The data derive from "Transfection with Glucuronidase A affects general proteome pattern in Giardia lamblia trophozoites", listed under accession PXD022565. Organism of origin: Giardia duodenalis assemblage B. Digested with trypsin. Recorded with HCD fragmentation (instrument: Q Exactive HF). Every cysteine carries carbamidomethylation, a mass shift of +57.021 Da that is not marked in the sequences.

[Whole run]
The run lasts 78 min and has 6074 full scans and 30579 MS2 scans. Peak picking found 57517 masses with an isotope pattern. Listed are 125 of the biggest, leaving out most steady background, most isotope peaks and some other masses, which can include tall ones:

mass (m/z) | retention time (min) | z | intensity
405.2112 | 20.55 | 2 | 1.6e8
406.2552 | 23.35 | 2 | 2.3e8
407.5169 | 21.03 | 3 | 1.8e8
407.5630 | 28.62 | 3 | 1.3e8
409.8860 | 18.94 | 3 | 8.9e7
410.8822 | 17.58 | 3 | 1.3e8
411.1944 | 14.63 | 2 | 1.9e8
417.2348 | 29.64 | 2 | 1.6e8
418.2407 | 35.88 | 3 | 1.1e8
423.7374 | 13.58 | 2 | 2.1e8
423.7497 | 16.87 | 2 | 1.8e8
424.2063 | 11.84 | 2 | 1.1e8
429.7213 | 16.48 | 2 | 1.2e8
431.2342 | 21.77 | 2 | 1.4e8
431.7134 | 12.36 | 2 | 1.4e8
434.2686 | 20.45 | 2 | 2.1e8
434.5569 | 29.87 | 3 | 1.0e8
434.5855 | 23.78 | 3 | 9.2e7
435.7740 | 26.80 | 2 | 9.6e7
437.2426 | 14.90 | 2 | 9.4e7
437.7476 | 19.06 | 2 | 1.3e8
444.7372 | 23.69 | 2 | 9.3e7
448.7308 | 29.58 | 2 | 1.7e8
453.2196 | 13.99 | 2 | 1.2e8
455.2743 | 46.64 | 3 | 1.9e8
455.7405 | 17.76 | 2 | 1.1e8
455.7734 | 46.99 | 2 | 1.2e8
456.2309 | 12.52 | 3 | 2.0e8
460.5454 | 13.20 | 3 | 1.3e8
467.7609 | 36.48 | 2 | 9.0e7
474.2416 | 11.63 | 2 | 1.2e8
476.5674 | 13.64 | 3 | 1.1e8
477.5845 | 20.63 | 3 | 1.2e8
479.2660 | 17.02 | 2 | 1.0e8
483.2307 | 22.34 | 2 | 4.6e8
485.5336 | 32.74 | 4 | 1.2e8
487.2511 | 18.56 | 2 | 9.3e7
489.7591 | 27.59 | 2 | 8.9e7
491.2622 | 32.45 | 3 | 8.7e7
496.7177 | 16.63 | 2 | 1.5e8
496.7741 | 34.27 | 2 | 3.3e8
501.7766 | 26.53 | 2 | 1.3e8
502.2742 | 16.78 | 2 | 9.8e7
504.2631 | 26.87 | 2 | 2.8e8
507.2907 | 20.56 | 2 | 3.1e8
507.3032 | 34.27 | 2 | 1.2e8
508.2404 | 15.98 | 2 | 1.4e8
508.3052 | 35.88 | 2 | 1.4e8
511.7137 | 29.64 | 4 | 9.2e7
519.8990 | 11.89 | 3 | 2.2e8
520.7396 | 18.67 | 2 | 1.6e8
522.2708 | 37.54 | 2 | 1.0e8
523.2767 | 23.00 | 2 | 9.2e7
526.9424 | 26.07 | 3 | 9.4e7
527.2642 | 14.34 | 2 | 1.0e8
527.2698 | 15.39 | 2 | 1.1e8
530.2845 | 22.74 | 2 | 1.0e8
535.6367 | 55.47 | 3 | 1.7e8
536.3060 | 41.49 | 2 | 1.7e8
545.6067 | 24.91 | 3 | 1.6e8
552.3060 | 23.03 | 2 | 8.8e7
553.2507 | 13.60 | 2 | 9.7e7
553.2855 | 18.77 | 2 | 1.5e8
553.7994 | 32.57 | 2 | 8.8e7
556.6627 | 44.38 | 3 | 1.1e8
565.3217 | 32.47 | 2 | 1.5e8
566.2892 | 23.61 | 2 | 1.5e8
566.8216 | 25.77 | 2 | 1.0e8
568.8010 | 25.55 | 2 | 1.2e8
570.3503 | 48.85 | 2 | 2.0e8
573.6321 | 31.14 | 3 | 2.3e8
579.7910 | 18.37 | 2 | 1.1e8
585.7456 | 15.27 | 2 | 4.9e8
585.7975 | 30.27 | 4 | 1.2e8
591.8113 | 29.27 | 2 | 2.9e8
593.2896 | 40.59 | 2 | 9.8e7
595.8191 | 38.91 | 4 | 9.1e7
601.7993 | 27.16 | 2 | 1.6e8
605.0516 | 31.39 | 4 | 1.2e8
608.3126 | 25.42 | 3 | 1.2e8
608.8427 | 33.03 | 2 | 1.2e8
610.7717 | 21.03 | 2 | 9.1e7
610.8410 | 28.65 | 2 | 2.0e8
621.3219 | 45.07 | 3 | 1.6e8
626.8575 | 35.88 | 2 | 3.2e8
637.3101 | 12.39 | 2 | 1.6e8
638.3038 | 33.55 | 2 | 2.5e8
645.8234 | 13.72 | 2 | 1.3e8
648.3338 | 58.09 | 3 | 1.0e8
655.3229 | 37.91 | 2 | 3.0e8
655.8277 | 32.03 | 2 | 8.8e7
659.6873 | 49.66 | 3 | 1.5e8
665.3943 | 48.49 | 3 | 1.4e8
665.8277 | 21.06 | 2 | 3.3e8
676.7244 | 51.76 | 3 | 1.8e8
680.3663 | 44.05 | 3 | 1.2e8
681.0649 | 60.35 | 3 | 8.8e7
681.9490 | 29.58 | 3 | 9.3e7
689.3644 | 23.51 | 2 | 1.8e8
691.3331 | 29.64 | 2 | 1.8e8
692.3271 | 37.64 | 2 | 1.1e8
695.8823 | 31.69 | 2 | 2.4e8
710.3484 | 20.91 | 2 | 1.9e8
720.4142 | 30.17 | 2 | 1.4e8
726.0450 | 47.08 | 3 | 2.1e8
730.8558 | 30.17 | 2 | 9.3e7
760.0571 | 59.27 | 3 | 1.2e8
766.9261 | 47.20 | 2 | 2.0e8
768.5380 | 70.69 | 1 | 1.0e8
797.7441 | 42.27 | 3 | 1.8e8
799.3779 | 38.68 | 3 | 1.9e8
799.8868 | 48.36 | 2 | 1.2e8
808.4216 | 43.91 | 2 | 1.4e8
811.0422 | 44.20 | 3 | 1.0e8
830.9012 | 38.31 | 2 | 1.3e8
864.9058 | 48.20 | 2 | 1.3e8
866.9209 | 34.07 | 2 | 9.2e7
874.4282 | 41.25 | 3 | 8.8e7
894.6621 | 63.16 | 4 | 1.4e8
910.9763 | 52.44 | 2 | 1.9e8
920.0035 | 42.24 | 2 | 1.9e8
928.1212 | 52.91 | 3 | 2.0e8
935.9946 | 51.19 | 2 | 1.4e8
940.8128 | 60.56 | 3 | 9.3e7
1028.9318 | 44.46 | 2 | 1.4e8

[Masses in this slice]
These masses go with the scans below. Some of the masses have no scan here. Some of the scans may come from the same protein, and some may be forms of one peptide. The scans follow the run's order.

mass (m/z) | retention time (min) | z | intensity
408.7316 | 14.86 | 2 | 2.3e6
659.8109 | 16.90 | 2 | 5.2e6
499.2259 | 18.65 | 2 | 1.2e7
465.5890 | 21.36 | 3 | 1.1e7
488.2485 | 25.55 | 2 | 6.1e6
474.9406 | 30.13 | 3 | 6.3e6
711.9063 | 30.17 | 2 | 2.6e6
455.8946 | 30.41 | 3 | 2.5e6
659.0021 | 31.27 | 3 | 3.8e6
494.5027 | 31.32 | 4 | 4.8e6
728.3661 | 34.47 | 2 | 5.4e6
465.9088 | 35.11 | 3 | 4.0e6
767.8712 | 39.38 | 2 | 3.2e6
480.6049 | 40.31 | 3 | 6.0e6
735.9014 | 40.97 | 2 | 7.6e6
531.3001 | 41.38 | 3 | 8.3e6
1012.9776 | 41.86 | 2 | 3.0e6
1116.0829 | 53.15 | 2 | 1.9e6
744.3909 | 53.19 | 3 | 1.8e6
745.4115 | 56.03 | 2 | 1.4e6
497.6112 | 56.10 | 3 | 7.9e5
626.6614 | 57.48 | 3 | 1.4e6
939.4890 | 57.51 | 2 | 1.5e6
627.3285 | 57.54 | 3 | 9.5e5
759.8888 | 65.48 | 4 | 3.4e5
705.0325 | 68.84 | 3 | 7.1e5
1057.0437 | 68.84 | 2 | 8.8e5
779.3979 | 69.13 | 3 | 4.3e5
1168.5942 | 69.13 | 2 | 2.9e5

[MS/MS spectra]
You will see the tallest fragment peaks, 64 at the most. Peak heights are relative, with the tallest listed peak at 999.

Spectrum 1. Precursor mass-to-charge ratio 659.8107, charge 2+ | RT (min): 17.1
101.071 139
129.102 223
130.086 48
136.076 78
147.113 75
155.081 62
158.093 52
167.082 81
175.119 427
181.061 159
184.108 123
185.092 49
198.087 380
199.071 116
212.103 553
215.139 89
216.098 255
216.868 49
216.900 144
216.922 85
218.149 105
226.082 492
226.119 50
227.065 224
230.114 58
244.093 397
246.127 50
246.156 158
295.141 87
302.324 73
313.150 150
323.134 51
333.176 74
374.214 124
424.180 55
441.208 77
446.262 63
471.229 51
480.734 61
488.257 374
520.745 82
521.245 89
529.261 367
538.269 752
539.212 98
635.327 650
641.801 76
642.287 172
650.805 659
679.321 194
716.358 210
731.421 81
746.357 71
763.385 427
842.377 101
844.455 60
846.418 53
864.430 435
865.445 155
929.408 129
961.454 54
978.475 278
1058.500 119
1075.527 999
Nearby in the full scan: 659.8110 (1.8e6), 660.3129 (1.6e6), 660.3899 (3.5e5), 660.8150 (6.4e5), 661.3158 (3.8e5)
Top candidate: QDPNTQFNQAR (firm, 99%)
What each peak is: {"101.071": "a1", "158.093": "y1-NH3", "175.119": "y1", "184.108": "internal PN-CO", "212.103": "internal PN", "216.098": "a2", "226.082": "b2-H2O", "227.065": "b2-NH3", "230.114": "internal TQ", "244.093": "b2", "246.156": "y2", "313.150": "a3", "323.134": "b3-H2O", "374.214": "y3", "441.208": "internal PNTQ", "471.229": "y4-NH3", "480.734": "y8-H2O^2+", "488.257": "y4", "529.261": "y9-H2O^2+", "538.269": "y9^2+", "539.212": "b5-NH3", "635.327": "y5", "650.805": "precursor-H2O^2+", "746.357": "y6-NH3", "763.385": "y6", "846.418": "y7-H2O", "864.430": "y7", "961.454": "y8-NH3", "978.475": "y8", "1058.500": "y9-NH3", "1075.527": "y9"}

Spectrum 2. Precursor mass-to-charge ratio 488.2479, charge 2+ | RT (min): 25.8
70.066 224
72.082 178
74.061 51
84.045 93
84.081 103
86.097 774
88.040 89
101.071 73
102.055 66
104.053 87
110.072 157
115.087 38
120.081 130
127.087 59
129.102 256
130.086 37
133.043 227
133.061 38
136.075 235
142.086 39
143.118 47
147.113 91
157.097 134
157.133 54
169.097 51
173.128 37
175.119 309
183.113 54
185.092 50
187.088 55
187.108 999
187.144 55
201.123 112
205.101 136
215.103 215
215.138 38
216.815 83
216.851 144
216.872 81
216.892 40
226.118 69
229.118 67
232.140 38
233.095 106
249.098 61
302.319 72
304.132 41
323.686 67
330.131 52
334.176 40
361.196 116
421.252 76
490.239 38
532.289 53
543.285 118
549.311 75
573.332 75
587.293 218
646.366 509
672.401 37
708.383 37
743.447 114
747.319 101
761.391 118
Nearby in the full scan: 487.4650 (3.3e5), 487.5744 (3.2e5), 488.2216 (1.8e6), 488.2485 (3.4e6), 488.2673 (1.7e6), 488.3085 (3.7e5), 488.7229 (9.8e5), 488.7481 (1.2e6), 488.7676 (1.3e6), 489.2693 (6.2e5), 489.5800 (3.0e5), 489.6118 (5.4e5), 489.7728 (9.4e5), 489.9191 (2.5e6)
Top candidate: DVDPQFVR (firm, 99%)
What each peak is: {"70.066": "P immonium", "72.082": "V immonium", "84.045": "Q-NH3 immonium", "88.040": "a1", "101.071": "Q immonium", "120.081": "F immonium", "175.119": "y1", "187.108": "a2", "215.103": "b2", "323.686": "y5^2+", "330.131": "b3", "421.252": "y3", "532.289": "y4-NH3", "549.311": "y4", "646.366": "y5", "761.391": "y6"}

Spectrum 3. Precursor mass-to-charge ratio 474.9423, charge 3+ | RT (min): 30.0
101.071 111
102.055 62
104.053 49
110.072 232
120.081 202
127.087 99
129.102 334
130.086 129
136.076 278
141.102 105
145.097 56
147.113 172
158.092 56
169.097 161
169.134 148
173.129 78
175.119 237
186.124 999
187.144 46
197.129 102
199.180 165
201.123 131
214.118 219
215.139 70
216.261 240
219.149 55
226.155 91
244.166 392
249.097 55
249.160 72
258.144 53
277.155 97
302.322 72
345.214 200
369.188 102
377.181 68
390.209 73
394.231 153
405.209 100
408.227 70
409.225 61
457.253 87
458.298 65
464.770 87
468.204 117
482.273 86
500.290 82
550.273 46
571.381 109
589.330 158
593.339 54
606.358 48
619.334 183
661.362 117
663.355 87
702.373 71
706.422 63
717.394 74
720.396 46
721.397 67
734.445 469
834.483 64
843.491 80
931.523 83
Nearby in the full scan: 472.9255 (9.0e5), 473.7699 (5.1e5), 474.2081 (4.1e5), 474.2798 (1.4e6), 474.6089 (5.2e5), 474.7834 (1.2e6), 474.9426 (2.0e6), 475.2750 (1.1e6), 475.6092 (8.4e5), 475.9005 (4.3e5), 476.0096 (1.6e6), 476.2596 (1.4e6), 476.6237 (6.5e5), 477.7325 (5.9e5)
Top candidate: LLQHTLQLATER (firm, 99%)
What each peak is: {"101.071": "Q immonium", "102.055": "E immonium", "110.072": "H immonium", "158.092": "y1-NH3", "175.119": "y1", "199.180": "a2", "405.209": "y3", "457.253": "y8-H2O^2+", "589.330": "y5", "593.339": "b5", "706.422": "b6", "717.394": "y6", "834.483": "b7", "931.523": "y8"}

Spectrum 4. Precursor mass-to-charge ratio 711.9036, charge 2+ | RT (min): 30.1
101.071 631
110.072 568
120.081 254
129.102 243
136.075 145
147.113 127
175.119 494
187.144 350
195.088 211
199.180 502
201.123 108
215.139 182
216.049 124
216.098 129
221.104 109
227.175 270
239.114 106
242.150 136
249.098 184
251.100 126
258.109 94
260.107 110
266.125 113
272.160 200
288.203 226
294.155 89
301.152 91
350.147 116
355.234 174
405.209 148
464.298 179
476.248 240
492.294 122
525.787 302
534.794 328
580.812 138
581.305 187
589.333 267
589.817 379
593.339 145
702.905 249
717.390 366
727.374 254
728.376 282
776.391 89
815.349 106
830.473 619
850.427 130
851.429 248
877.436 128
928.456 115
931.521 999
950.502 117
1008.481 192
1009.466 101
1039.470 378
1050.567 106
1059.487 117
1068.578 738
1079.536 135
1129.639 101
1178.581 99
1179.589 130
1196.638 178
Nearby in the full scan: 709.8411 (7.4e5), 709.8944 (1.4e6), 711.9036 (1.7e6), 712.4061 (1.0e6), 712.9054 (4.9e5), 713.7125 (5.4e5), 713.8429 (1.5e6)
The same neutral mass as scan 3, at another charge and at about the same time. Shared peaks include that scan's b5, y1, y3, y5, y6 and y8.
Top candidate: LLQHTLQLATER (firm, 99%)
What each peak is: {"101.071": "Q immonium", "110.072": "H immonium", "175.119": "y1", "187.144": "internal TL-CO", "199.180": "a2", "215.139": "internal TL", "221.104": "internal HT-H2O", "227.175": "b2", "239.114": "internal HT", "242.150": "internal LQ", "266.125": "internal QH", "355.234": "b3", "405.209": "y3", "464.298": "a4", "476.248": "y4", "492.294": "b4", "525.787": "y9-H2O^2+", "534.794": "y9^2+", "589.333": "y5", "589.817": "y10-H2O^2+", "593.339": "b5", "702.905": "precursor-H2O^2+", "717.390": "y6", "830.473": "y7", "931.521": "y8", "1050.567": "y9-H2O", "1068.578": "y9", "1196.638": "y10"}

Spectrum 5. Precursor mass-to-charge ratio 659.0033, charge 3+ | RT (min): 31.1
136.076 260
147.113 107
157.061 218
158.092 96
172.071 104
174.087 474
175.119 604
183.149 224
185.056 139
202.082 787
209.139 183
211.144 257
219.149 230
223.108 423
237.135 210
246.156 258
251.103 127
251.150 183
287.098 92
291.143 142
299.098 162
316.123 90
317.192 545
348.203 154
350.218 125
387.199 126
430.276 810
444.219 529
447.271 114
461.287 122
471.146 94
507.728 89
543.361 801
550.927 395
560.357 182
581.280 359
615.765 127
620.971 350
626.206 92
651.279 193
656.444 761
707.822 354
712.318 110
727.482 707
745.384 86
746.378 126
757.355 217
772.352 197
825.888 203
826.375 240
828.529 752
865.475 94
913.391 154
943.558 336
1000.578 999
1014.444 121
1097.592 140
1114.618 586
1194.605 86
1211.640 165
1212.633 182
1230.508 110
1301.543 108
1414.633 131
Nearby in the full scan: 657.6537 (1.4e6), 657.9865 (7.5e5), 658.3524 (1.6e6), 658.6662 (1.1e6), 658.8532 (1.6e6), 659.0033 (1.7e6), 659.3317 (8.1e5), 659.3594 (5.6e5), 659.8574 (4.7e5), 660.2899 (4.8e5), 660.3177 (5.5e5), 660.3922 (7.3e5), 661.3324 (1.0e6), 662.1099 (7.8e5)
Top candidate: IPIHVLASETSNMHGPDR with an M+1 precursor (firm, 99%)
What each peak is: {"158.092": "y1-NH3", "175.119": "y1", "183.149": "a2", "211.144": "b2", "291.143": "y5^2+", "348.203": "internal PIH", "350.218": "internal IHV", "387.199": "y3", "444.219": "y4", "447.271": "internal PIHV", "461.287": "b4", "507.728": "y9^2+", "550.927": "y15^3+", "560.357": "b5", "581.280": "y5", "615.765": "y11^2+", "620.971": "y17^3+", "651.279": "y12^2+", "707.822": "y13^2+", "712.318": "y6", "757.355": "y14^2+", "825.888": "y15^2+", "913.391": "y8", "1014.444": "y9", "1230.508": "y11", "1301.543": "y12", "1414.633": "y13"}

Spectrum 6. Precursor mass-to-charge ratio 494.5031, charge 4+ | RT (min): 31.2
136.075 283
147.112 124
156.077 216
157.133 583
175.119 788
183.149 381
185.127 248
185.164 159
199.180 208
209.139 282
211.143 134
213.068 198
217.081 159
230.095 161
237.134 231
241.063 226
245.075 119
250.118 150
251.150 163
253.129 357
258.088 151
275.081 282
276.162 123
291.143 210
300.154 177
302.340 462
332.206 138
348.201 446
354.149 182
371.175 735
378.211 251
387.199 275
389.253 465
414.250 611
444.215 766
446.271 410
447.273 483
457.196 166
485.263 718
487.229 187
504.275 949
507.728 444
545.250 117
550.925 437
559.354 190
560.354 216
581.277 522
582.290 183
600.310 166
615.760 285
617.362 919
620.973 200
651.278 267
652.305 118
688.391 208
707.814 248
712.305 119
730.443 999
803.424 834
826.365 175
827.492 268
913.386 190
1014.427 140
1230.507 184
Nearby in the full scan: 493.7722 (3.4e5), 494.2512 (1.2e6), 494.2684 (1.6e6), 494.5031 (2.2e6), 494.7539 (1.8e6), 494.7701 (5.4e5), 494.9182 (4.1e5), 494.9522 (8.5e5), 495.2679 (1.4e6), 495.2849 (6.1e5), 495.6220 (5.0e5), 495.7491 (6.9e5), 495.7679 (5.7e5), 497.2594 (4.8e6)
Top candidate: IPIHVLASETSNMHGPDR with an M+1 precursor (firm, 99%)
What each peak is: {"175.119": "y1", "183.149": "a2", "211.143": "b2", "291.143": "y5^2+", "348.201": "internal PIH", "387.199": "y3", "444.215": "y4", "457.196": "y8^2+", "507.728": "y9^2+", "550.925": "y15^3+", "560.354": "b5", "581.277": "y5", "615.760": "y11^2+", "620.973": "y17^3+", "651.278": "y12^2+", "707.814": "y13^2+", "712.305": "y6", "826.365": "y7", "913.386": "y8", "1014.427": "y9", "1230.507": "y11"}

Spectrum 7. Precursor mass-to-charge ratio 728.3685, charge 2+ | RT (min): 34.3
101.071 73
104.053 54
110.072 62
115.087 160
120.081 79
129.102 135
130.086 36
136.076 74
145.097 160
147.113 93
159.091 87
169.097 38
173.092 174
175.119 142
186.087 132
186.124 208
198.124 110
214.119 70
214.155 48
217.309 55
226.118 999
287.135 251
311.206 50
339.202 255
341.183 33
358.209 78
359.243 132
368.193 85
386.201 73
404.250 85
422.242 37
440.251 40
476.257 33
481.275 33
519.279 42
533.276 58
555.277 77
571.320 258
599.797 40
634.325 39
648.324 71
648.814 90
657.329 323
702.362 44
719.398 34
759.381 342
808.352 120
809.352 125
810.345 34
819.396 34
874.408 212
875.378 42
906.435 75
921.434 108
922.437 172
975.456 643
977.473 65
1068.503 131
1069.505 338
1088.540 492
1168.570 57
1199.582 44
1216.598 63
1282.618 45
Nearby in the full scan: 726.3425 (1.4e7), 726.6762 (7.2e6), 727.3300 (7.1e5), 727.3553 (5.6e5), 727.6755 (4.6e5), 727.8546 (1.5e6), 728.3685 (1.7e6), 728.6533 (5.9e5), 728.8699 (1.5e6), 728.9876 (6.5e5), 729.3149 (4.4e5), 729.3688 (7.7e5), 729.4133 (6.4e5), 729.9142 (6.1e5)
Top candidate: AAPQITDGMPDAIR (firm, 99%)
What each peak is: {"101.071": "Q immonium", "104.053": "M immonium", "115.087": "a2", "175.119": "y1", "339.202": "internal PQI", "359.243": "y3", "368.193": "b4", "440.251": "internal PQIT", "481.275": "b5", "555.277": "internal PQITD", "571.320": "y5", "599.797": "y11-H2O^2+", "648.324": "y12-H2O^2+", "648.814": "y12-NH3^2+", "657.329": "y12^2+", "702.362": "y6", "759.381": "y7", "874.408": "y8", "975.456": "y9", "1088.540": "y10", "1199.582": "y11-NH3", "1216.598": "y11"}

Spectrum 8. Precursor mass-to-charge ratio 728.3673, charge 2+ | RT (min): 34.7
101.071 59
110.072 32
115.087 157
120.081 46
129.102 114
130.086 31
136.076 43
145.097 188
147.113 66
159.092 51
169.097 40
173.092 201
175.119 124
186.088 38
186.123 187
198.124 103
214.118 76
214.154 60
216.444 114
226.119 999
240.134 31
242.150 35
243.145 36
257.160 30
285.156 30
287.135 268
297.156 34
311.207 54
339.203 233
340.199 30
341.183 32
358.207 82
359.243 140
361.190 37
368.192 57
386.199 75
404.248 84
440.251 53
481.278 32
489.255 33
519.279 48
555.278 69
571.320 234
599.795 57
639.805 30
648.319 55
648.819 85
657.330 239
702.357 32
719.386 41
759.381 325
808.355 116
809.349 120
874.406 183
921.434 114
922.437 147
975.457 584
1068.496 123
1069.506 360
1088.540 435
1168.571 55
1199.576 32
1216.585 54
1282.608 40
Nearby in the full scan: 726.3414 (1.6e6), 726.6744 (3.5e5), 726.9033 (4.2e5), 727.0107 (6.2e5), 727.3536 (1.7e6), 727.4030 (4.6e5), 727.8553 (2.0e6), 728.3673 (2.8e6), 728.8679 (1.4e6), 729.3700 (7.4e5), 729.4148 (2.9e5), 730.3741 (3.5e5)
Same precursor as scan 7 and at about the same time. The peaks in common include scan 7's y3, y5, y6, y7, y8, y9, y10 and y12^2+.
Top candidate: AAPQITDGMPDAIR (firm, 99%)
What each peak is: {"101.071": "Q immonium", "115.087": "a2", "175.119": "y1", "240.134": "b3", "297.156": "internal APQ", "339.203": "internal PQI", "340.199": "a4", "359.243": "y3", "368.192": "b4", "440.251": "internal PQIT", "481.278": "b5", "555.278": "internal PQITD", "571.320": "y5", "599.795": "y11-H2O^2+", "648.319": "y12-H2O^2+", "648.819": "y12-NH3^2+", "657.330": "y12^2+", "702.357": "y6", "759.381": "y7", "874.406": "y8", "975.457": "y9", "1088.540": "y10", "1199.576": "y11-NH3"}
Likely interfering peptide: TANVFLCEDGSIK/2 at m/z 727.35, with y1 147.113, b2 173.092, b3 287.135, y4 404.248, y5 519.279, y7 808.355, y8 921.434, y9 1068.496

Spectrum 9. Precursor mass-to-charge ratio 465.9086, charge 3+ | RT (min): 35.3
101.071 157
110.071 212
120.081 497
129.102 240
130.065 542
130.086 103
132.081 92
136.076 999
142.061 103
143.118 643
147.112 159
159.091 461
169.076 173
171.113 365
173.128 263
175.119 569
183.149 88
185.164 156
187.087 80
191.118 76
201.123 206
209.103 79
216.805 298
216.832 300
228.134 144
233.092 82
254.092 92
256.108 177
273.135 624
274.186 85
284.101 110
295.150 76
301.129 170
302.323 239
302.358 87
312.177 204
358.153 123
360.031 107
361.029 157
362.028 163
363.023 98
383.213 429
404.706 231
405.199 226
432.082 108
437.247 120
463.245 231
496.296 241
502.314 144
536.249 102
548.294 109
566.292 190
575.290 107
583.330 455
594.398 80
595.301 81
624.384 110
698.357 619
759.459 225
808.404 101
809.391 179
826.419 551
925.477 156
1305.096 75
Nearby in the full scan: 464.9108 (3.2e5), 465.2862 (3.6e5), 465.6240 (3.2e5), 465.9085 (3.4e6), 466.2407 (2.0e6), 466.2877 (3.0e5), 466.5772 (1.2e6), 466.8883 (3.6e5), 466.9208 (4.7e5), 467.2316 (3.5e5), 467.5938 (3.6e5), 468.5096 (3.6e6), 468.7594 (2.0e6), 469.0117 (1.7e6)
Top candidate: NWGLVQDSLAHR (firm, 99%)
What each peak is: {"101.071": "Q immonium", "110.071": "H immonium", "143.118": "internal GL-CO", "159.091": "W immonium", "171.113": "internal GL", "173.128": "internal SL-CO", "175.119": "y1", "201.123": "internal SL", "209.103": "internal AH", "228.134": "internal VQ", "273.135": "a2", "284.101": "b2-NH3", "295.150": "y2-NH3", "301.129": "b2", "312.177": "y2", "358.153": "b3", "383.213": "y3", "404.706": "y7-H2O^2+", "405.199": "y7-NH3^2+", "463.245": "y8^2+", "496.296": "y4", "548.294": "y10^2+", "583.330": "y5", "698.357": "b6", "808.404": "y7-H2O", "809.391": "y7-NH3", "826.419": "y7", "925.477": "y8"}

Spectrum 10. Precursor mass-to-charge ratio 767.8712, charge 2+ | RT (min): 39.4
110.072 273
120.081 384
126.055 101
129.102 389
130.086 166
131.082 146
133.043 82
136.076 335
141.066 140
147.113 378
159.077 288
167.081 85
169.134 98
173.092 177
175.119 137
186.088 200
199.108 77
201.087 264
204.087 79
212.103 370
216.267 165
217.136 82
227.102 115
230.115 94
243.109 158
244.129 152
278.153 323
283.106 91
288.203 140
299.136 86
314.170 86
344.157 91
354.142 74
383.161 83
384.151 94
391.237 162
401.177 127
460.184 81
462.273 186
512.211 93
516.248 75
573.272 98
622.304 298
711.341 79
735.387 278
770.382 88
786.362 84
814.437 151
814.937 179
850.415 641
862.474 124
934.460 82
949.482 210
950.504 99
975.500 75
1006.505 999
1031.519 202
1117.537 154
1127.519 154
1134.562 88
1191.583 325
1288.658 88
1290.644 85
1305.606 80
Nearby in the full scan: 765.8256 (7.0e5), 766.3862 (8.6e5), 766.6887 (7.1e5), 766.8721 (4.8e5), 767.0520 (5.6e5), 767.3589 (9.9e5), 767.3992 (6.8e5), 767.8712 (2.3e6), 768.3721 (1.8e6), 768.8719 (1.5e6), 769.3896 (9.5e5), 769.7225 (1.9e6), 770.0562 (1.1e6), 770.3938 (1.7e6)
Top candidate: ASANGQGVDLCALMK (firm, 99%)
What each peak is: {"129.102": "y1-H2O", "130.086": "y1-NH3", "131.082": "a2", "133.043": "C(cam) immonium", "141.066": "b2-H2O", "147.113": "y1", "159.077": "b2", "186.088": "internal AN", "212.103": "b3-H2O", "230.115": "b3", "243.109": "internal ANG", "278.153": "y2", "344.157": "b4", "384.151": "b5-NH3", "391.237": "y3", "401.177": "b5", "460.184": "internal DLCA", "462.273": "y4", "512.211": "b6-NH3", "622.304": "y5", "735.387": "y6", "850.415": "y7", "949.482": "y8", "1006.505": "y9", "1117.537": "y10-NH3", "1134.562": "y10", "1191.583": "y11"}

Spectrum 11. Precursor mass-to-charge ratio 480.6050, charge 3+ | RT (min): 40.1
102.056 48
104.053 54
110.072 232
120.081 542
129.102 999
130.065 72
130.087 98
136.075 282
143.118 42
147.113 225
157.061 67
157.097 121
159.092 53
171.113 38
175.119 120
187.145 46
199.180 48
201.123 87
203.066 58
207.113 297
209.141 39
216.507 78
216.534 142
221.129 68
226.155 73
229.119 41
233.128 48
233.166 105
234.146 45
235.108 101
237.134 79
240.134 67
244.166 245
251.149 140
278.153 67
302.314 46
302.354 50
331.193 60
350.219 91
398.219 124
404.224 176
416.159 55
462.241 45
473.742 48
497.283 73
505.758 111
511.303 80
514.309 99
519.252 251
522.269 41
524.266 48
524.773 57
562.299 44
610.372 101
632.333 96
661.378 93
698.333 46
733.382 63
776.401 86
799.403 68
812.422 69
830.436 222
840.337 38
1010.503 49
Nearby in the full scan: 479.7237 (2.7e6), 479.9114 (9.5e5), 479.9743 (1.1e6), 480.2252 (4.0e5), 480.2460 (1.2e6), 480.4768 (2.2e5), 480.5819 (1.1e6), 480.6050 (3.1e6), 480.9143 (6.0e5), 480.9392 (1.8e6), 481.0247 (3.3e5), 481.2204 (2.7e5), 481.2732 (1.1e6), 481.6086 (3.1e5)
Top candidate: LFLHVPTIDTQR (firm, 98%)
What each peak is: {"110.072": "H immonium", "120.081": "F immonium", "175.119": "y1", "233.166": "a2", "350.219": "internal LHV", "398.219": "internal FLH", "404.224": "y3", "511.303": "b4", "519.252": "y4", "524.773": "y9-H2O^2+", "610.372": "b5", "632.333": "y5", "733.382": "y6", "812.422": "y7-H2O", "830.436": "y7"}

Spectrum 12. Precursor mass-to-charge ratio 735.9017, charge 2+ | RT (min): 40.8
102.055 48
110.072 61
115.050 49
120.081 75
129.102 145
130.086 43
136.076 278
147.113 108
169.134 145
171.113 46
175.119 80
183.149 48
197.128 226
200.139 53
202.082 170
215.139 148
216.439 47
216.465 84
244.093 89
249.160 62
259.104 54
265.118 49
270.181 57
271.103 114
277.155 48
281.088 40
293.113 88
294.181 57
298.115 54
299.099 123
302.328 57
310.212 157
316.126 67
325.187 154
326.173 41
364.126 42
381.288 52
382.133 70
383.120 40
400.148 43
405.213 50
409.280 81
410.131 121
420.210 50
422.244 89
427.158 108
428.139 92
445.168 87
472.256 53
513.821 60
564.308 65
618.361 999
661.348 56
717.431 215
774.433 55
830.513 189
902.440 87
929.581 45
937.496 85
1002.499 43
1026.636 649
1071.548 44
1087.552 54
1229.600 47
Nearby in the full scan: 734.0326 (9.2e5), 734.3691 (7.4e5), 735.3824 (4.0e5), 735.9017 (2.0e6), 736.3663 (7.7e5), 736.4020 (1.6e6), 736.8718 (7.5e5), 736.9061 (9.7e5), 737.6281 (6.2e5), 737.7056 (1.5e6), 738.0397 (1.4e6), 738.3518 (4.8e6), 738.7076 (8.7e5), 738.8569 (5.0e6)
Top candidate: SNGGEPVLVPVQFK (firm, 99%)
What each peak is: {"102.055": "E immonium", "115.050": "internal GG", "120.081": "F immonium", "129.102": "y1-H2O", "130.086": "y1-NH3", "147.113": "y1", "169.134": "internal PV-CO", "197.128": "internal PV", "202.082": "b2", "244.093": "internal GGE", "259.104": "b3", "277.155": "y2-NH3", "294.181": "y2", "298.115": "b4-H2O", "299.099": "b4-NH3", "310.212": "internal PVL", "316.126": "b4", "325.187": "internal PVQ", "326.173": "internal EPV", "405.213": "y3-NH3", "409.280": "internal PVLV", "422.244": "y3", "427.158": "b5-H2O", "428.139": "b5-NH3", "445.168": "b5", "472.256": "internal PVQF", "513.821": "y9^2+", "618.361": "y5", "717.431": "y6", "830.513": "y7", "929.581": "y8", "1026.636": "y9"}

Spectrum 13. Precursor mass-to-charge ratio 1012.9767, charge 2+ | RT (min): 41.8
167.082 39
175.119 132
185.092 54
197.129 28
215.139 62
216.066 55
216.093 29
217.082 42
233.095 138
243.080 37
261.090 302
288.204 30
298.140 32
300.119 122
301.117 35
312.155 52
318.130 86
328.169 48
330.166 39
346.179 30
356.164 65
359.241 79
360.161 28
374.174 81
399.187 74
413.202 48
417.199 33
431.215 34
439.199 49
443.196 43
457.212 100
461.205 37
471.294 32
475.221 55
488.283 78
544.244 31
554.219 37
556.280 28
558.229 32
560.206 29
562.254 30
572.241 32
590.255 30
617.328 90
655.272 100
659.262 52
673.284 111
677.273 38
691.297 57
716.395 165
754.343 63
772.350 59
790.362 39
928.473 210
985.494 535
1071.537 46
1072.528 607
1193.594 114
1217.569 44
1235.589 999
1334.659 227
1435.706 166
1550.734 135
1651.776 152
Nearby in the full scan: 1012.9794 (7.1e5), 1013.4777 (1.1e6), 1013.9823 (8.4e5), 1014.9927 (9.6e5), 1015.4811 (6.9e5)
Top candidate: EMITDTVYSGPDVEEAIR (firm, 99%)
What each peak is: {"175.119": "y1", "197.129": "internal IT-H2O", "215.139": "internal IT", "217.082": "internal TD", "233.095": "a2", "243.080": "b2-H2O", "261.090": "b2", "288.204": "y2", "300.119": "internal TDT-H2O", "312.155": "internal PDV", "318.130": "internal TDT", "330.166": "internal ITD", "346.179": "a3", "356.164": "b3-H2O", "359.241": "y3", "374.174": "b3", "417.199": "internal TDTV", "431.215": "internal ITDT", "457.212": "b4-H2O", "461.205": "internal MITD", "475.221": "b4", "488.283": "y4", "562.254": "a5", "572.241": "b5-H2O", "590.255": "b5", "617.328": "y5", "673.284": "b6-H2O", "691.297": "b6", "716.395": "y6", "772.350": "b7-H2O", "790.362": "b7", "928.473": "y8", "985.494": "y9", "1072.528": "y10", "1217.569": "y11-H2O", "1235.589": "y11", "1334.659": "y12", "1435.706": "y13", "1550.734": "y14", "1651.776": "y15"}

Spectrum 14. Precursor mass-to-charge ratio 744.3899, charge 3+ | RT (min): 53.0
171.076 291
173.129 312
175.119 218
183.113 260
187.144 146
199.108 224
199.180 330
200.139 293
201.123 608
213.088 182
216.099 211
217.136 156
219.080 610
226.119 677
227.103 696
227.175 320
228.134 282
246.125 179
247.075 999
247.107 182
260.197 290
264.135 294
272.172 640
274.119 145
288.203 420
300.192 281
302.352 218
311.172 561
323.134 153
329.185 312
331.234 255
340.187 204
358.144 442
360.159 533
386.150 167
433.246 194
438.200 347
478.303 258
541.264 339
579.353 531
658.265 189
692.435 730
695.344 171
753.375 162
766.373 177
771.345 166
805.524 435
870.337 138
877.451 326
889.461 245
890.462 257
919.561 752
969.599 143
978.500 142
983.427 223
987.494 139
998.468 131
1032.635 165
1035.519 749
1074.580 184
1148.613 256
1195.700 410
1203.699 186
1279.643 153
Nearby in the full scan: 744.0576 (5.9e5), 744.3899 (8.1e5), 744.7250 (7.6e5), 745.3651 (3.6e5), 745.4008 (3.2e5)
Top candidate: LSQPDPQCTGNLNLLTFAIK with an M+1 precursor (firm, 99%)
What each peak is: {"173.129": "a2", "183.113": "b2-H2O", "201.123": "b2", "260.197": "y2", "311.172": "b3-H2O", "329.185": "b3", "331.234": "y3", "386.150": "internal PQC", "433.246": "internal LTFA", "438.200": "internal QPDP", "478.303": "y4", "541.264": "b5", "579.353": "y5", "658.265": "internal PQCTGN", "692.435": "y6", "766.373": "b7", "805.524": "y7", "919.561": "y8"}

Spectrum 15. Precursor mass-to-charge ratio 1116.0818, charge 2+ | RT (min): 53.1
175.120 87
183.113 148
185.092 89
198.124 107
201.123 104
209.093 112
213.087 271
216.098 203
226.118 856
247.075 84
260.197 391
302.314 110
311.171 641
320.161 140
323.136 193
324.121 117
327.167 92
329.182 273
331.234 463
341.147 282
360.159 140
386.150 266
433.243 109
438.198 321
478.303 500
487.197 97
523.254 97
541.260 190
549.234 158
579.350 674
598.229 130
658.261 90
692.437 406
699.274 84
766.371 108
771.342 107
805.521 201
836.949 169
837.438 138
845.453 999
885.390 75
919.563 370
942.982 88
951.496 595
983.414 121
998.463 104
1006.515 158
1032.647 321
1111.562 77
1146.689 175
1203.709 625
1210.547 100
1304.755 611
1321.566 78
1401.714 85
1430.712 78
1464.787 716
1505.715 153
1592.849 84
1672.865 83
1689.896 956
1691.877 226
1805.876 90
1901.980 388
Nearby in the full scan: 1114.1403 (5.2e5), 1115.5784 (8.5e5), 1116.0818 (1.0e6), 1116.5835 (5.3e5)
Top candidate: LSQPDPQCTGNLNLLTFAIK with an M+1 precursor (firm, 99%)
What each peak is: {"183.113": "b2-H2O", "185.092": "internal PD-CO", "198.124": "internal QP-CO", "201.123": "b2", "213.087": "internal PD", "216.098": "internal SQ", "226.118": "internal QP", "260.197": "y2", "311.171": "b3-H2O", "320.161": "internal TFA", "329.182": "b3", "331.234": "y3", "341.147": "internal QPD", "386.150": "internal PQC", "433.243": "internal LTFA", "438.198": "internal QPDP", "478.303": "y4", "487.197": "internal PQCT", "523.254": "b5-H2O", "541.260": "b5", "579.350": "y5", "598.229": "internal PDPQC", "658.261": "internal PQCTGN", "692.437": "y6", "699.274": "internal PDPQCT", "766.371": "b7", "805.521": "y7", "836.949": "y15-NH3^2+", "845.453": "y15^2+", "919.563": "y8", "942.982": "y17-NH3^2+", "951.496": "y17^2+", "1006.515": "y18-H2O^2+", "1032.647": "y9", "1146.689": "y10", "1203.709": "y11", "1304.755": "y12", "1464.787": "y13", "1592.849": "y14", "1672.865": "y15-NH3", "1689.896": "y15", "1901.980": "y17"}

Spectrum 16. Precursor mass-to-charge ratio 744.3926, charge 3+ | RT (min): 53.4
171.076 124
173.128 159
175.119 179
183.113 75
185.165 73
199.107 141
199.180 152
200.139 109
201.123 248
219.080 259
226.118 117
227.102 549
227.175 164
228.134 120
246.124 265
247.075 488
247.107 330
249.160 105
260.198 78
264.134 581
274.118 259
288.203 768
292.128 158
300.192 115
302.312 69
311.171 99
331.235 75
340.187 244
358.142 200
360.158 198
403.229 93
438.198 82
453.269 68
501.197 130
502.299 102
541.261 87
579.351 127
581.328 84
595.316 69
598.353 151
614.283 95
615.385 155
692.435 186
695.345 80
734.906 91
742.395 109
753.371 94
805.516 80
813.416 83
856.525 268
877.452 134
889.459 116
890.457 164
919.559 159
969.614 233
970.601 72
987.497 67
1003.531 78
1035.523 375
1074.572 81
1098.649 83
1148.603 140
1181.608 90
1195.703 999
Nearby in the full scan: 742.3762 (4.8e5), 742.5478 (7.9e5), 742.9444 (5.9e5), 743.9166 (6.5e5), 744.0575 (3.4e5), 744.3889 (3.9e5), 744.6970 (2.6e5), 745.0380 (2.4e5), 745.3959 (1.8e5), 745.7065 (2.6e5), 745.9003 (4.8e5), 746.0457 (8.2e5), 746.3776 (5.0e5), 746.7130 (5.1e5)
Top candidate: LSQPDPQCTGNLNLLTFAIK with an M+1 precursor (good, 90%)
What each peak is: {"173.128": "a2", "183.113": "b2-H2O", "201.123": "b2", "260.198": "y2", "311.171": "b3-H2O", "331.235": "y3", "541.261": "b5", "579.351": "y5", "692.435": "y6", "805.516": "y7", "919.559": "y8"}

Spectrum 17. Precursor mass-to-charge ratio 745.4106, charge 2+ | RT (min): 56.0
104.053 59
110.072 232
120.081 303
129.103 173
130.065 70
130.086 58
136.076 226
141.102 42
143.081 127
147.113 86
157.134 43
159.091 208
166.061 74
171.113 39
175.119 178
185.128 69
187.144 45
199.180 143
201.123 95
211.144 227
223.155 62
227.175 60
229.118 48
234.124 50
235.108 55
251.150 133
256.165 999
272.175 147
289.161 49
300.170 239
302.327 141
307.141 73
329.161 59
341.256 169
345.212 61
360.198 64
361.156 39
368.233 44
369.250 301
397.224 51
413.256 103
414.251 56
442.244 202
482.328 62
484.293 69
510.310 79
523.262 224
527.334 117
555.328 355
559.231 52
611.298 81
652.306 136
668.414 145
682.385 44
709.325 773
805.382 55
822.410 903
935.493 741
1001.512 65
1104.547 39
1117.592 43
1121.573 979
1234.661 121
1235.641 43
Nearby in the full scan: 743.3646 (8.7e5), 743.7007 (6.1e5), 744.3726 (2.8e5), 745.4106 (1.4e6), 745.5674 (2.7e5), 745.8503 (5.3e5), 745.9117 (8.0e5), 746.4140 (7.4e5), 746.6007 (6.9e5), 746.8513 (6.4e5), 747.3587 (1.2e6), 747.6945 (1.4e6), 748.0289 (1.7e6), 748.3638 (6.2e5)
Top candidate: AALIWIIGEYANR (firm, 99%)
What each peak is: {"136.076": "Y immonium", "143.081": "b2", "157.134": "internal AL-CO", "159.091": "W immonium", "171.113": "internal IG", "175.119": "y1", "185.128": "internal AL", "199.180": "internal LI-CO", "227.175": "internal LI", "235.108": "internal YA", "256.165": "b3", "272.175": "internal IW-CO", "289.161": "y2", "300.170": "internal IW", "341.256": "a4", "360.198": "y3", "369.250": "b4", "413.256": "internal LIW", "484.293": "internal ALIW", "523.262": "y4", "527.334": "a5", "555.328": "b5", "652.306": "y5", "668.414": "b6", "709.325": "y6", "805.382": "y7-NH3", "822.410": "y7", "935.493": "y8", "1104.547": "y9-NH3", "1121.573": "y9", "1234.661": "y10"}

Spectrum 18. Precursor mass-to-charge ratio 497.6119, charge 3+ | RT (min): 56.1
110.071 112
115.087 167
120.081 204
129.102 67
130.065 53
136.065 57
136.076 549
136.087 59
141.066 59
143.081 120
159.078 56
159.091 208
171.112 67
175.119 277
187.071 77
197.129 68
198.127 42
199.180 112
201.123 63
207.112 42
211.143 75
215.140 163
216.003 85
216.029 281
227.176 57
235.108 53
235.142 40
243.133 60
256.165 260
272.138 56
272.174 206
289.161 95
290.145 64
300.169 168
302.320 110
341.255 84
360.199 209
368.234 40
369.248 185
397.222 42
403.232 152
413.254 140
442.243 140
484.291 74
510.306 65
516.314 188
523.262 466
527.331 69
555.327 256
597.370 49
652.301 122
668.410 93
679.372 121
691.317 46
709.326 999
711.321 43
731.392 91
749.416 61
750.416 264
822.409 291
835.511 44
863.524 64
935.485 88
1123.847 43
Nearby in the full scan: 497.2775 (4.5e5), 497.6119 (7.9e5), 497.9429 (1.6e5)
Top candidate: AALIWIIGEYANR with an M+1 precursor (firm, 99%)
What each peak is: {"115.087": "a2", "136.076": "Y immonium", "143.081": "b2", "159.078": "internal GE-CO", "159.091": "W immonium", "171.112": "internal IG", "175.119": "y1", "187.071": "internal GE", "199.180": "internal LI-CO", "207.112": "internal YA-CO", "227.176": "internal LI", "235.108": "internal YA", "256.165": "b3", "272.138": "y2-NH3", "272.174": "internal IW-CO", "289.161": "y2", "300.169": "internal IW", "341.255": "a4", "360.199": "y3", "369.248": "b4", "413.254": "internal LIW", "484.291": "internal ALIW", "523.262": "y4", "527.331": "a5", "555.327": "b5", "652.301": "y5", "668.410": "b6", "691.317": "y6-H2O", "709.326": "y6", "822.409": "y7", "935.485": "y8"}

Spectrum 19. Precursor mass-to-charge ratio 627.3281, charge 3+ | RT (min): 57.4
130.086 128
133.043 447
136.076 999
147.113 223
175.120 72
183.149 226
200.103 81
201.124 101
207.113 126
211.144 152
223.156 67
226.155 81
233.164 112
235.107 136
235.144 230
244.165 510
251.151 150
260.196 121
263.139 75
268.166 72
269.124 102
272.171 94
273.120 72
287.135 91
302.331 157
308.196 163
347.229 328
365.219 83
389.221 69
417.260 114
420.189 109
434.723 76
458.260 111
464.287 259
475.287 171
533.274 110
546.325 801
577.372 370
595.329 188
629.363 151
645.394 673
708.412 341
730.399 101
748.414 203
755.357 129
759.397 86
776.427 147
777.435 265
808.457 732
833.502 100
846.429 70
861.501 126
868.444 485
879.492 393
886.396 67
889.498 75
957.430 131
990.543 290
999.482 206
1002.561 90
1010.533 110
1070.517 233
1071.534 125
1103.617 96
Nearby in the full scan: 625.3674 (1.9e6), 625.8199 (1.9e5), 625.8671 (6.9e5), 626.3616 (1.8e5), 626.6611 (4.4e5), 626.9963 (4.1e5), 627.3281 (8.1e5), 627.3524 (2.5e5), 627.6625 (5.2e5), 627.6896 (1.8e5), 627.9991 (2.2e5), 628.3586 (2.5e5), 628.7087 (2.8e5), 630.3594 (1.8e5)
Top candidate: IPPIGVMCMAYVAQSLK with an M+2 precursor (firm, 98%)
What each peak is: {"130.086": "y1-NH3", "133.043": "C(cam) immonium", "136.076": "Y immonium", "147.113": "y1", "183.149": "a2", "200.103": "internal AQ", "201.124": "internal SL", "207.113": "internal AY-CO", "211.144": "b2", "235.107": "internal AY", "235.144": "internal YV-CO", "260.196": "y2", "263.139": "internal YV", "268.166": "internal PIG", "269.124": "internal AQS-H2O", "287.135": "internal AQS", "308.196": "b3", "347.229": "y3", "365.219": "internal PPIG", "458.260": "y4-NH3", "464.287": "internal PPIGV", "475.287": "y4", "546.325": "y5", "577.372": "b6", "595.329": "internal PPIGVM", "645.394": "y6", "708.412": "b7", "808.457": "y7", "868.444": "b8", "879.492": "y8", "999.482": "b9", "1010.533": "y9", "1070.517": "b10"}

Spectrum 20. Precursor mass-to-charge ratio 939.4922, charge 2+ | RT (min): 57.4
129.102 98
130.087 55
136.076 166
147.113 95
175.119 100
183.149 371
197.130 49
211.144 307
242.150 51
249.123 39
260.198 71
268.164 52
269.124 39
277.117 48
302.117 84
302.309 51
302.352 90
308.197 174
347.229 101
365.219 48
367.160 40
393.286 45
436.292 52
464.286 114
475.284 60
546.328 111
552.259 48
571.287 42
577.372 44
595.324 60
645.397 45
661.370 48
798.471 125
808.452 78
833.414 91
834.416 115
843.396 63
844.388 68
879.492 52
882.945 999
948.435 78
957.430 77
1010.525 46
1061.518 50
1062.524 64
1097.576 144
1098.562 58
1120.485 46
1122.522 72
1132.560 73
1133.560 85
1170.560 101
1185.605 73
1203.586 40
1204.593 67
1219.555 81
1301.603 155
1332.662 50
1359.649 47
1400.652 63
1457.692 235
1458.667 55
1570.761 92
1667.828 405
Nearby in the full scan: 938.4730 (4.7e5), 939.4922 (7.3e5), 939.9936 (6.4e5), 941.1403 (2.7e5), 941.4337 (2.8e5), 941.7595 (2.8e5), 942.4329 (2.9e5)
Top candidate: IPPIGVMCMAYVAQSLK (firm, 99%)
What each peak is: {"129.102": "y1-H2O", "130.087": "y1-NH3", "136.076": "Y immonium", "147.113": "y1", "183.149": "a2", "211.144": "b2", "260.198": "y2", "268.164": "internal PIG", "308.197": "b3", "347.229": "y3", "365.219": "internal PPIG", "464.286": "internal PPIGV", "475.284": "y4", "546.328": "y5", "577.372": "b6", "595.324": "internal PPIGVM", "645.397": "y6", "808.452": "y7", "834.416": "y15^2+", "879.492": "y8", "882.945": "y16^2+", "1010.525": "y9", "1170.560": "y10", "1301.603": "y11", "1332.662": "b12", "1400.652": "y12", "1457.692": "y13", "1570.761": "y14", "1667.828": "y15"}

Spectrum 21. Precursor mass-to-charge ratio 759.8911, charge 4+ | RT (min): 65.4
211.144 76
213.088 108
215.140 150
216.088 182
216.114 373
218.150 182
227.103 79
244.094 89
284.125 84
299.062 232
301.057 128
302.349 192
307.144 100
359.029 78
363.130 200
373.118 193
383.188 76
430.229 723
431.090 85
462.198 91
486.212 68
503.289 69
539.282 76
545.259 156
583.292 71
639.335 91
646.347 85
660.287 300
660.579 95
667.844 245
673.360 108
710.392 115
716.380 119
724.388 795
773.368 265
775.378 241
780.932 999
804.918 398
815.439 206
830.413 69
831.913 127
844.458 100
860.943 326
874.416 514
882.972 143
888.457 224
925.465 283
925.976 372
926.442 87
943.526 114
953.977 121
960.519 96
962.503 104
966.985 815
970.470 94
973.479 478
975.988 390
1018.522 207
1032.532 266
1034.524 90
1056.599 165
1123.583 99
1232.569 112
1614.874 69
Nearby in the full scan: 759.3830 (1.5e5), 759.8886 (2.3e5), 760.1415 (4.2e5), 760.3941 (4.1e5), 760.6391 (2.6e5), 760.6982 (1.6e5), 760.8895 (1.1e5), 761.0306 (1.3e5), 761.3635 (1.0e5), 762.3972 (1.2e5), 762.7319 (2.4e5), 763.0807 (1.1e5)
Top candidate: RYPERYEGIIGILCETIVTLDDPDAK (firm, 99%)
What each peak is: {"213.088": "internal DP", "215.140": "internal TI", "218.150": "y2", "227.103": "internal PE", "284.125": "internal PDA", "430.229": "y4", "545.259": "y5", "639.335": "b10^2+", "660.287": "y6", "667.844": "b11^2+", "724.388": "b12^2+", "773.368": "y7", "780.932": "b13^2+", "860.943": "b14^2+", "874.416": "y8", "925.465": "b15^2+", "966.985": "b16-H2O^2+", "973.479": "y9", "975.988": "b16^2+", "1032.532": "b17^2+", "1123.583": "b19-H2O^2+"}

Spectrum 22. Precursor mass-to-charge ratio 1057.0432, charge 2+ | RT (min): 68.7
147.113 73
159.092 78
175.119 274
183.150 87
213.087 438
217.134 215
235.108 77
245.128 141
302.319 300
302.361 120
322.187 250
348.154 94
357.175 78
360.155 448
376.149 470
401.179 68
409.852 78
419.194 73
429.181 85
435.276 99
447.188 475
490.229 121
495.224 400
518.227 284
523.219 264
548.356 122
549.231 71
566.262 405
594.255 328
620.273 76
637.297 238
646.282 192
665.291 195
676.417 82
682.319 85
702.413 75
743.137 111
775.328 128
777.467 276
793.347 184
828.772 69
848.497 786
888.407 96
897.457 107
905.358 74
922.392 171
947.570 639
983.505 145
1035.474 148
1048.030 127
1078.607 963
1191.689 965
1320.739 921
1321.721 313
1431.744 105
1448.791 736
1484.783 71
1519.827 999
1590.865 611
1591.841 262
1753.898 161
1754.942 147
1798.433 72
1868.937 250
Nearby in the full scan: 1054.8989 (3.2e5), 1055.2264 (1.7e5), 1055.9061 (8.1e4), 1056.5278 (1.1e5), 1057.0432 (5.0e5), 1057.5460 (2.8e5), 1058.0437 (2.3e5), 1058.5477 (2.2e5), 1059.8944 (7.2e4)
Top candidate: FPDYAAQELMVATQLIFR (firm, 99%)
What each peak is: {"175.119": "y1", "213.087": "internal PD", "217.134": "a2", "235.108": "internal YA", "245.128": "b2", "322.187": "y2", "360.155": "b3", "376.149": "internal PDY", "435.276": "y3", "447.188": "internal PDYA", "495.224": "a4", "518.227": "internal PDYAA", "523.219": "b4", "548.356": "y4", "566.262": "a5", "594.255": "b5", "637.297": "a6", "646.282": "internal PDYAAQ", "665.291": "b6", "676.417": "y5", "777.467": "y6", "793.347": "b7", "848.497": "y7", "905.358": "b8-NH3", "922.392": "b8", "947.570": "y8", "983.505": "y17^2+", "1035.474": "b9", "1048.030": "precursor-H2O^2+", "1078.607": "y9", "1191.689": "y10", "1320.739": "y11", "1448.791": "y12", "1519.827": "y13", "1590.865": "y14", "1868.937": "y16"}

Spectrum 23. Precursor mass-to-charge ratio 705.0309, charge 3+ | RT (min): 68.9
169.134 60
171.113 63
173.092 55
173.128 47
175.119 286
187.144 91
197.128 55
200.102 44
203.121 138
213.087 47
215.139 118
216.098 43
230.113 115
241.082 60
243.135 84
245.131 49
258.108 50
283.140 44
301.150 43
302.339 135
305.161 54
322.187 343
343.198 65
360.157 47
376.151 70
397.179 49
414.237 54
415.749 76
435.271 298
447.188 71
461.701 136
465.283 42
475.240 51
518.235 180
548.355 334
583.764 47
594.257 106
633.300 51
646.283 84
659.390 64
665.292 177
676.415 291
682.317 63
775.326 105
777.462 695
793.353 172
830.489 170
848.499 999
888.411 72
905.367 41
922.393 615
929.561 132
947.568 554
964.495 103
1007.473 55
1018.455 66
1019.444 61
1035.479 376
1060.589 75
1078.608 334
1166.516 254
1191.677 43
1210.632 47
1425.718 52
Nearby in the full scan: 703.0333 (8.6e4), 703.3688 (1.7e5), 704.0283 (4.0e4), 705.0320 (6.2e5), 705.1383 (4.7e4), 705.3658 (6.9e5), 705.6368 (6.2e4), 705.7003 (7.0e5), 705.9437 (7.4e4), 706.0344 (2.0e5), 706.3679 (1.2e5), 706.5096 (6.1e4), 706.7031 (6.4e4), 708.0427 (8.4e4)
The same neutral mass as scan 22, at another charge and at about the same time. Recurring here: that scan's y2, y3, y4, y5, y6, y7, y8 and y9.
Top candidate: FPDYAAQELMVATQLIFR (good, 90%); PFDYAAQELMVATQLIFR (speculative, 10%)
Two adjacent residues could be the other way round.
What each peak is (best match): {"171.113": "internal VA", "173.092": "internal AT", "175.119": "y1", "200.102": "internal AQ", "213.087": "internal PD", "215.139": "internal EL-CO", "230.113": "internal TQ", "243.135": "internal EL", "245.131": "b2", "258.108": "internal QE", "283.140": "internal ATQ-H2O", "301.150": "internal ATQ", "305.161": "y2-NH3", "322.187": "y2", "343.198": "internal TQL", "360.157": "b3", "376.151": "internal PDY", "414.237": "internal ATQL", "415.749": "y7-H2O^2+", "435.271": "y3", "447.188": "internal PDYA", "465.283": "y8-H2O^2+", "548.355": "y4", "594.257": "b5", "646.283": "internal PDYAAQ", "659.390": "y5-NH3", "665.292": "b6", "676.415": "y5", "777.462": "y6", "793.353": "b7", "830.489": "y7-H2O", "848.499": "y7", "905.367": "b8-NH3", "922.393": "b8", "929.561": "y8-H2O", "947.568": "y8", "1018.455": "b9-NH3", "1035.479": "b9", "1060.589": "y9-H2O", "1078.608": "y9", "1166.516": "b10"}

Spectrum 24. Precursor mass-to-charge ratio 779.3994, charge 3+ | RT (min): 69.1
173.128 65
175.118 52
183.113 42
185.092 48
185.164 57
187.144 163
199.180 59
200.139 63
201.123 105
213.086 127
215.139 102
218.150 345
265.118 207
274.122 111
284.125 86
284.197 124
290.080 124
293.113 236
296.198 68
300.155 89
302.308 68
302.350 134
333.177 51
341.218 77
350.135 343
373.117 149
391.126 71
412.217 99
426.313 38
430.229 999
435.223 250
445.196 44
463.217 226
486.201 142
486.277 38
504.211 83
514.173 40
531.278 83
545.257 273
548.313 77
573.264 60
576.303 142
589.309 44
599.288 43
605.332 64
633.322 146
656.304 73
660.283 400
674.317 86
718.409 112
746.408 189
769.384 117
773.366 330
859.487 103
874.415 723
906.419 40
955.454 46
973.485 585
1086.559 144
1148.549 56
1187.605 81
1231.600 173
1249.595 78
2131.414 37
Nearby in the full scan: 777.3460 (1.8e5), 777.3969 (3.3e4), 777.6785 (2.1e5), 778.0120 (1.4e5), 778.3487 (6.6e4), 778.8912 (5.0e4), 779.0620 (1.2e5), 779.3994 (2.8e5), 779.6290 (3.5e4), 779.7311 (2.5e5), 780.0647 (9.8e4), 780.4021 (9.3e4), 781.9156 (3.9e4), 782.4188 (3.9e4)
Top candidate: YEGIIGILCETIVTLDDPDAK with an M+1 precursor (firm, 99%)
What each peak is: {"185.092": "internal DP-CO", "187.144": "internal TI-CO", "200.139": "y2-H2O", "201.123": "y2-NH3", "213.086": "internal DP", "215.139": "internal TI", "218.150": "y2", "265.118": "a2", "274.122": "internal LC", "284.125": "internal PDA", "284.197": "internal GII", "290.080": "internal CE", "293.113": "b2", "300.155": "internal EGI", "333.177": "y3", "341.218": "internal GIIG", "350.135": "b3", "373.117": "internal CET-H2O", "391.126": "internal CET", "412.217": "y4-H2O", "430.229": "y4", "435.223": "a4", "463.217": "b4", "504.211": "internal LCET", "545.257": "y5", "576.303": "b5", "605.332": "a6", "633.322": "b6", "660.283": "y6", "718.409": "a7", "746.408": "b7", "773.366": "y7", "859.487": "b8", "874.415": "y8", "973.485": "y9", "1086.559": "y10", "1187.605": "y11", "1231.600": "b11-H2O"}

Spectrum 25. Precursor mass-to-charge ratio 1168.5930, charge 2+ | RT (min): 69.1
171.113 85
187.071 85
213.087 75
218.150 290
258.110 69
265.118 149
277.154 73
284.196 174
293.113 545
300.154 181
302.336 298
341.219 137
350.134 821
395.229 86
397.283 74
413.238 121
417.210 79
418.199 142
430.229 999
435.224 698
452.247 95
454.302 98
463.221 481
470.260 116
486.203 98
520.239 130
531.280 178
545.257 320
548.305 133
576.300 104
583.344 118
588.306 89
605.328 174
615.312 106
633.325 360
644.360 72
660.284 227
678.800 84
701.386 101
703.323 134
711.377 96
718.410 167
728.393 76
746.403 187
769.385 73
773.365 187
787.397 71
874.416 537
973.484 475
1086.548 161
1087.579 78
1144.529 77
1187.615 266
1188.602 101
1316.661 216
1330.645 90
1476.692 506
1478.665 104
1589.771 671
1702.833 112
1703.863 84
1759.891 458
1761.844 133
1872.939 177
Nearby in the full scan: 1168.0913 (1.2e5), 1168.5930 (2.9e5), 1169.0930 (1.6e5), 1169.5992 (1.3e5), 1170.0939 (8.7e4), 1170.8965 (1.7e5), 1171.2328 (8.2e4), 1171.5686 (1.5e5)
Top candidate: YEGIIGILCETIVTLDDPDAK with an M+1 precursor (firm, 99%)
What each peak is: {"171.113": "internal GI", "187.071": "internal EG", "213.087": "internal DP", "218.150": "y2", "265.118": "a2", "284.196": "internal GII", "293.113": "b2", "300.154": "internal EGI", "341.219": "internal GIIG", "350.134": "b3", "397.283": "internal IIGI", "413.238": "internal EGII", "430.229": "y4", "435.224": "a4", "463.221": "b4", "545.257": "y5", "548.305": "a5", "576.300": "b5", "605.328": "a6", "615.312": "b6-H2O", "633.325": "b6", "660.284": "y6", "718.410": "a7", "728.393": "b7-H2O", "746.403": "b7", "773.365": "y7", "874.416": "y8", "973.484": "y9", "1187.615": "y11", "1316.661": "y12", "1476.692": "y13", "1589.771": "y14", "1759.891": "y16"}

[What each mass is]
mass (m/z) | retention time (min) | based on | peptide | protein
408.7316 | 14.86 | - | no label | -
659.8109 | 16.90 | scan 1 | QDPNTQFNQAR | Beta adaptin (A0A132NWF1)
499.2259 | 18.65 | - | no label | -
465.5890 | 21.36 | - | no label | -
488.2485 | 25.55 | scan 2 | DVDPQFVR | Beta adaptin (A0A132NWF1)
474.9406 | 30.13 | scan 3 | LLQHTLQLATER | Beta adaptin (A0A132NWF1)
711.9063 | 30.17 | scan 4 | LLQHTLQLATER | Beta adaptin (A0A132NWF1)
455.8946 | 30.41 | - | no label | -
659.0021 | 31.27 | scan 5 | IPIHVLASETSNMHGPDR with an M+1 precursor | Beta adaptin (A0A132NWF1)
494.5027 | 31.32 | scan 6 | IPIHVLASETSNMHGPDR with an M+1 precursor | Beta adaptin (A0A132NWF1)
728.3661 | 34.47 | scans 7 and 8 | AAPQITDGMPDAIR | Beta adaptin (A0A132NWF1)
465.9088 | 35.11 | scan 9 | NWGLVQDSLAHR | Beta adaptin (A0A132NWF1)
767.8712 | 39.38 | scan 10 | ASANGQGVDLCALMK | Beta adaptin (A0A132NWF1)
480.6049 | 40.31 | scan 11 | LFLHVPTIDTQR | Beta adaptin (A0A132NWF1)
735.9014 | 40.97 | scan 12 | SNGGEPVLVPVQFK | Beta adaptin (A0A132NWF1)
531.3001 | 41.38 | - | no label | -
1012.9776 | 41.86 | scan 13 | EMITDTVYSGPDVEEAIR | Beta adaptin (A0A132NWF1)
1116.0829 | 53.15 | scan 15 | LSQPDPQCTGNLNLLTFAIK with an M+1 precursor | Beta adaptin (A0A132NWF1)
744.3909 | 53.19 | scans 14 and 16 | LSQPDPQCTGNLNLLTFAIK with an M+1 precursor | Beta adaptin (A0A132NWF1)
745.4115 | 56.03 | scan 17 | AALIWIIGEYANR | Beta adaptin (A0A132NWF1)
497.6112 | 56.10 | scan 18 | AALIWIIGEYANR with an M+1 precursor | Beta adaptin (A0A132NWF1)
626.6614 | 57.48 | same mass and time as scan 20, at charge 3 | IPPIGVMCMAYVAQSLK | Beta adaptin (A0A132NWF1)
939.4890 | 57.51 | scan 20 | IPPIGVMCMAYVAQSLK | Beta adaptin (A0A132NWF1)
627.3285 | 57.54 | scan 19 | IPPIGVMCMAYVAQSLK with an M+2 precursor | Beta adaptin (A0A132NWF1)
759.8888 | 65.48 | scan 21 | RYPERYEGIIGILCETIVTLDDPDAK | Beta adaptin (A0A132NWF1)
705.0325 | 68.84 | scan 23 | FPDYAAQELMVATQLIFR | Beta adaptin (A0A132NWF1)
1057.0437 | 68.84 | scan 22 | FPDYAAQELMVATQLIFR | Beta adaptin (A0A132NWF1)
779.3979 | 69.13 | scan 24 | YEGIIGILCETIVTLDDPDAK with an M+1 precursor | Beta adaptin (A0A132NWF1)
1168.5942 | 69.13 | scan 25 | YEGIIGILCETIVTLDDPDAK with an M+1 precursor | Beta adaptin (A0A132NWF1)

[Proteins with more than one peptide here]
- Scans 1, 2, 3, 4, 5, 6, 7, 8, 9, 10, 11, 12, 13, 14, 15, 16, 17, 18, 19, 20, 21, 22, 23, 24 and 25: 16 peptides of Beta adaptin (QR46_1580, A0A132NWF1). These scans cover residues 388-395, 442-498, 549-572, 607-620, 636-653, 939-983, 997-1014, 1029-1040 and 1106-1137 of its 1142 residues.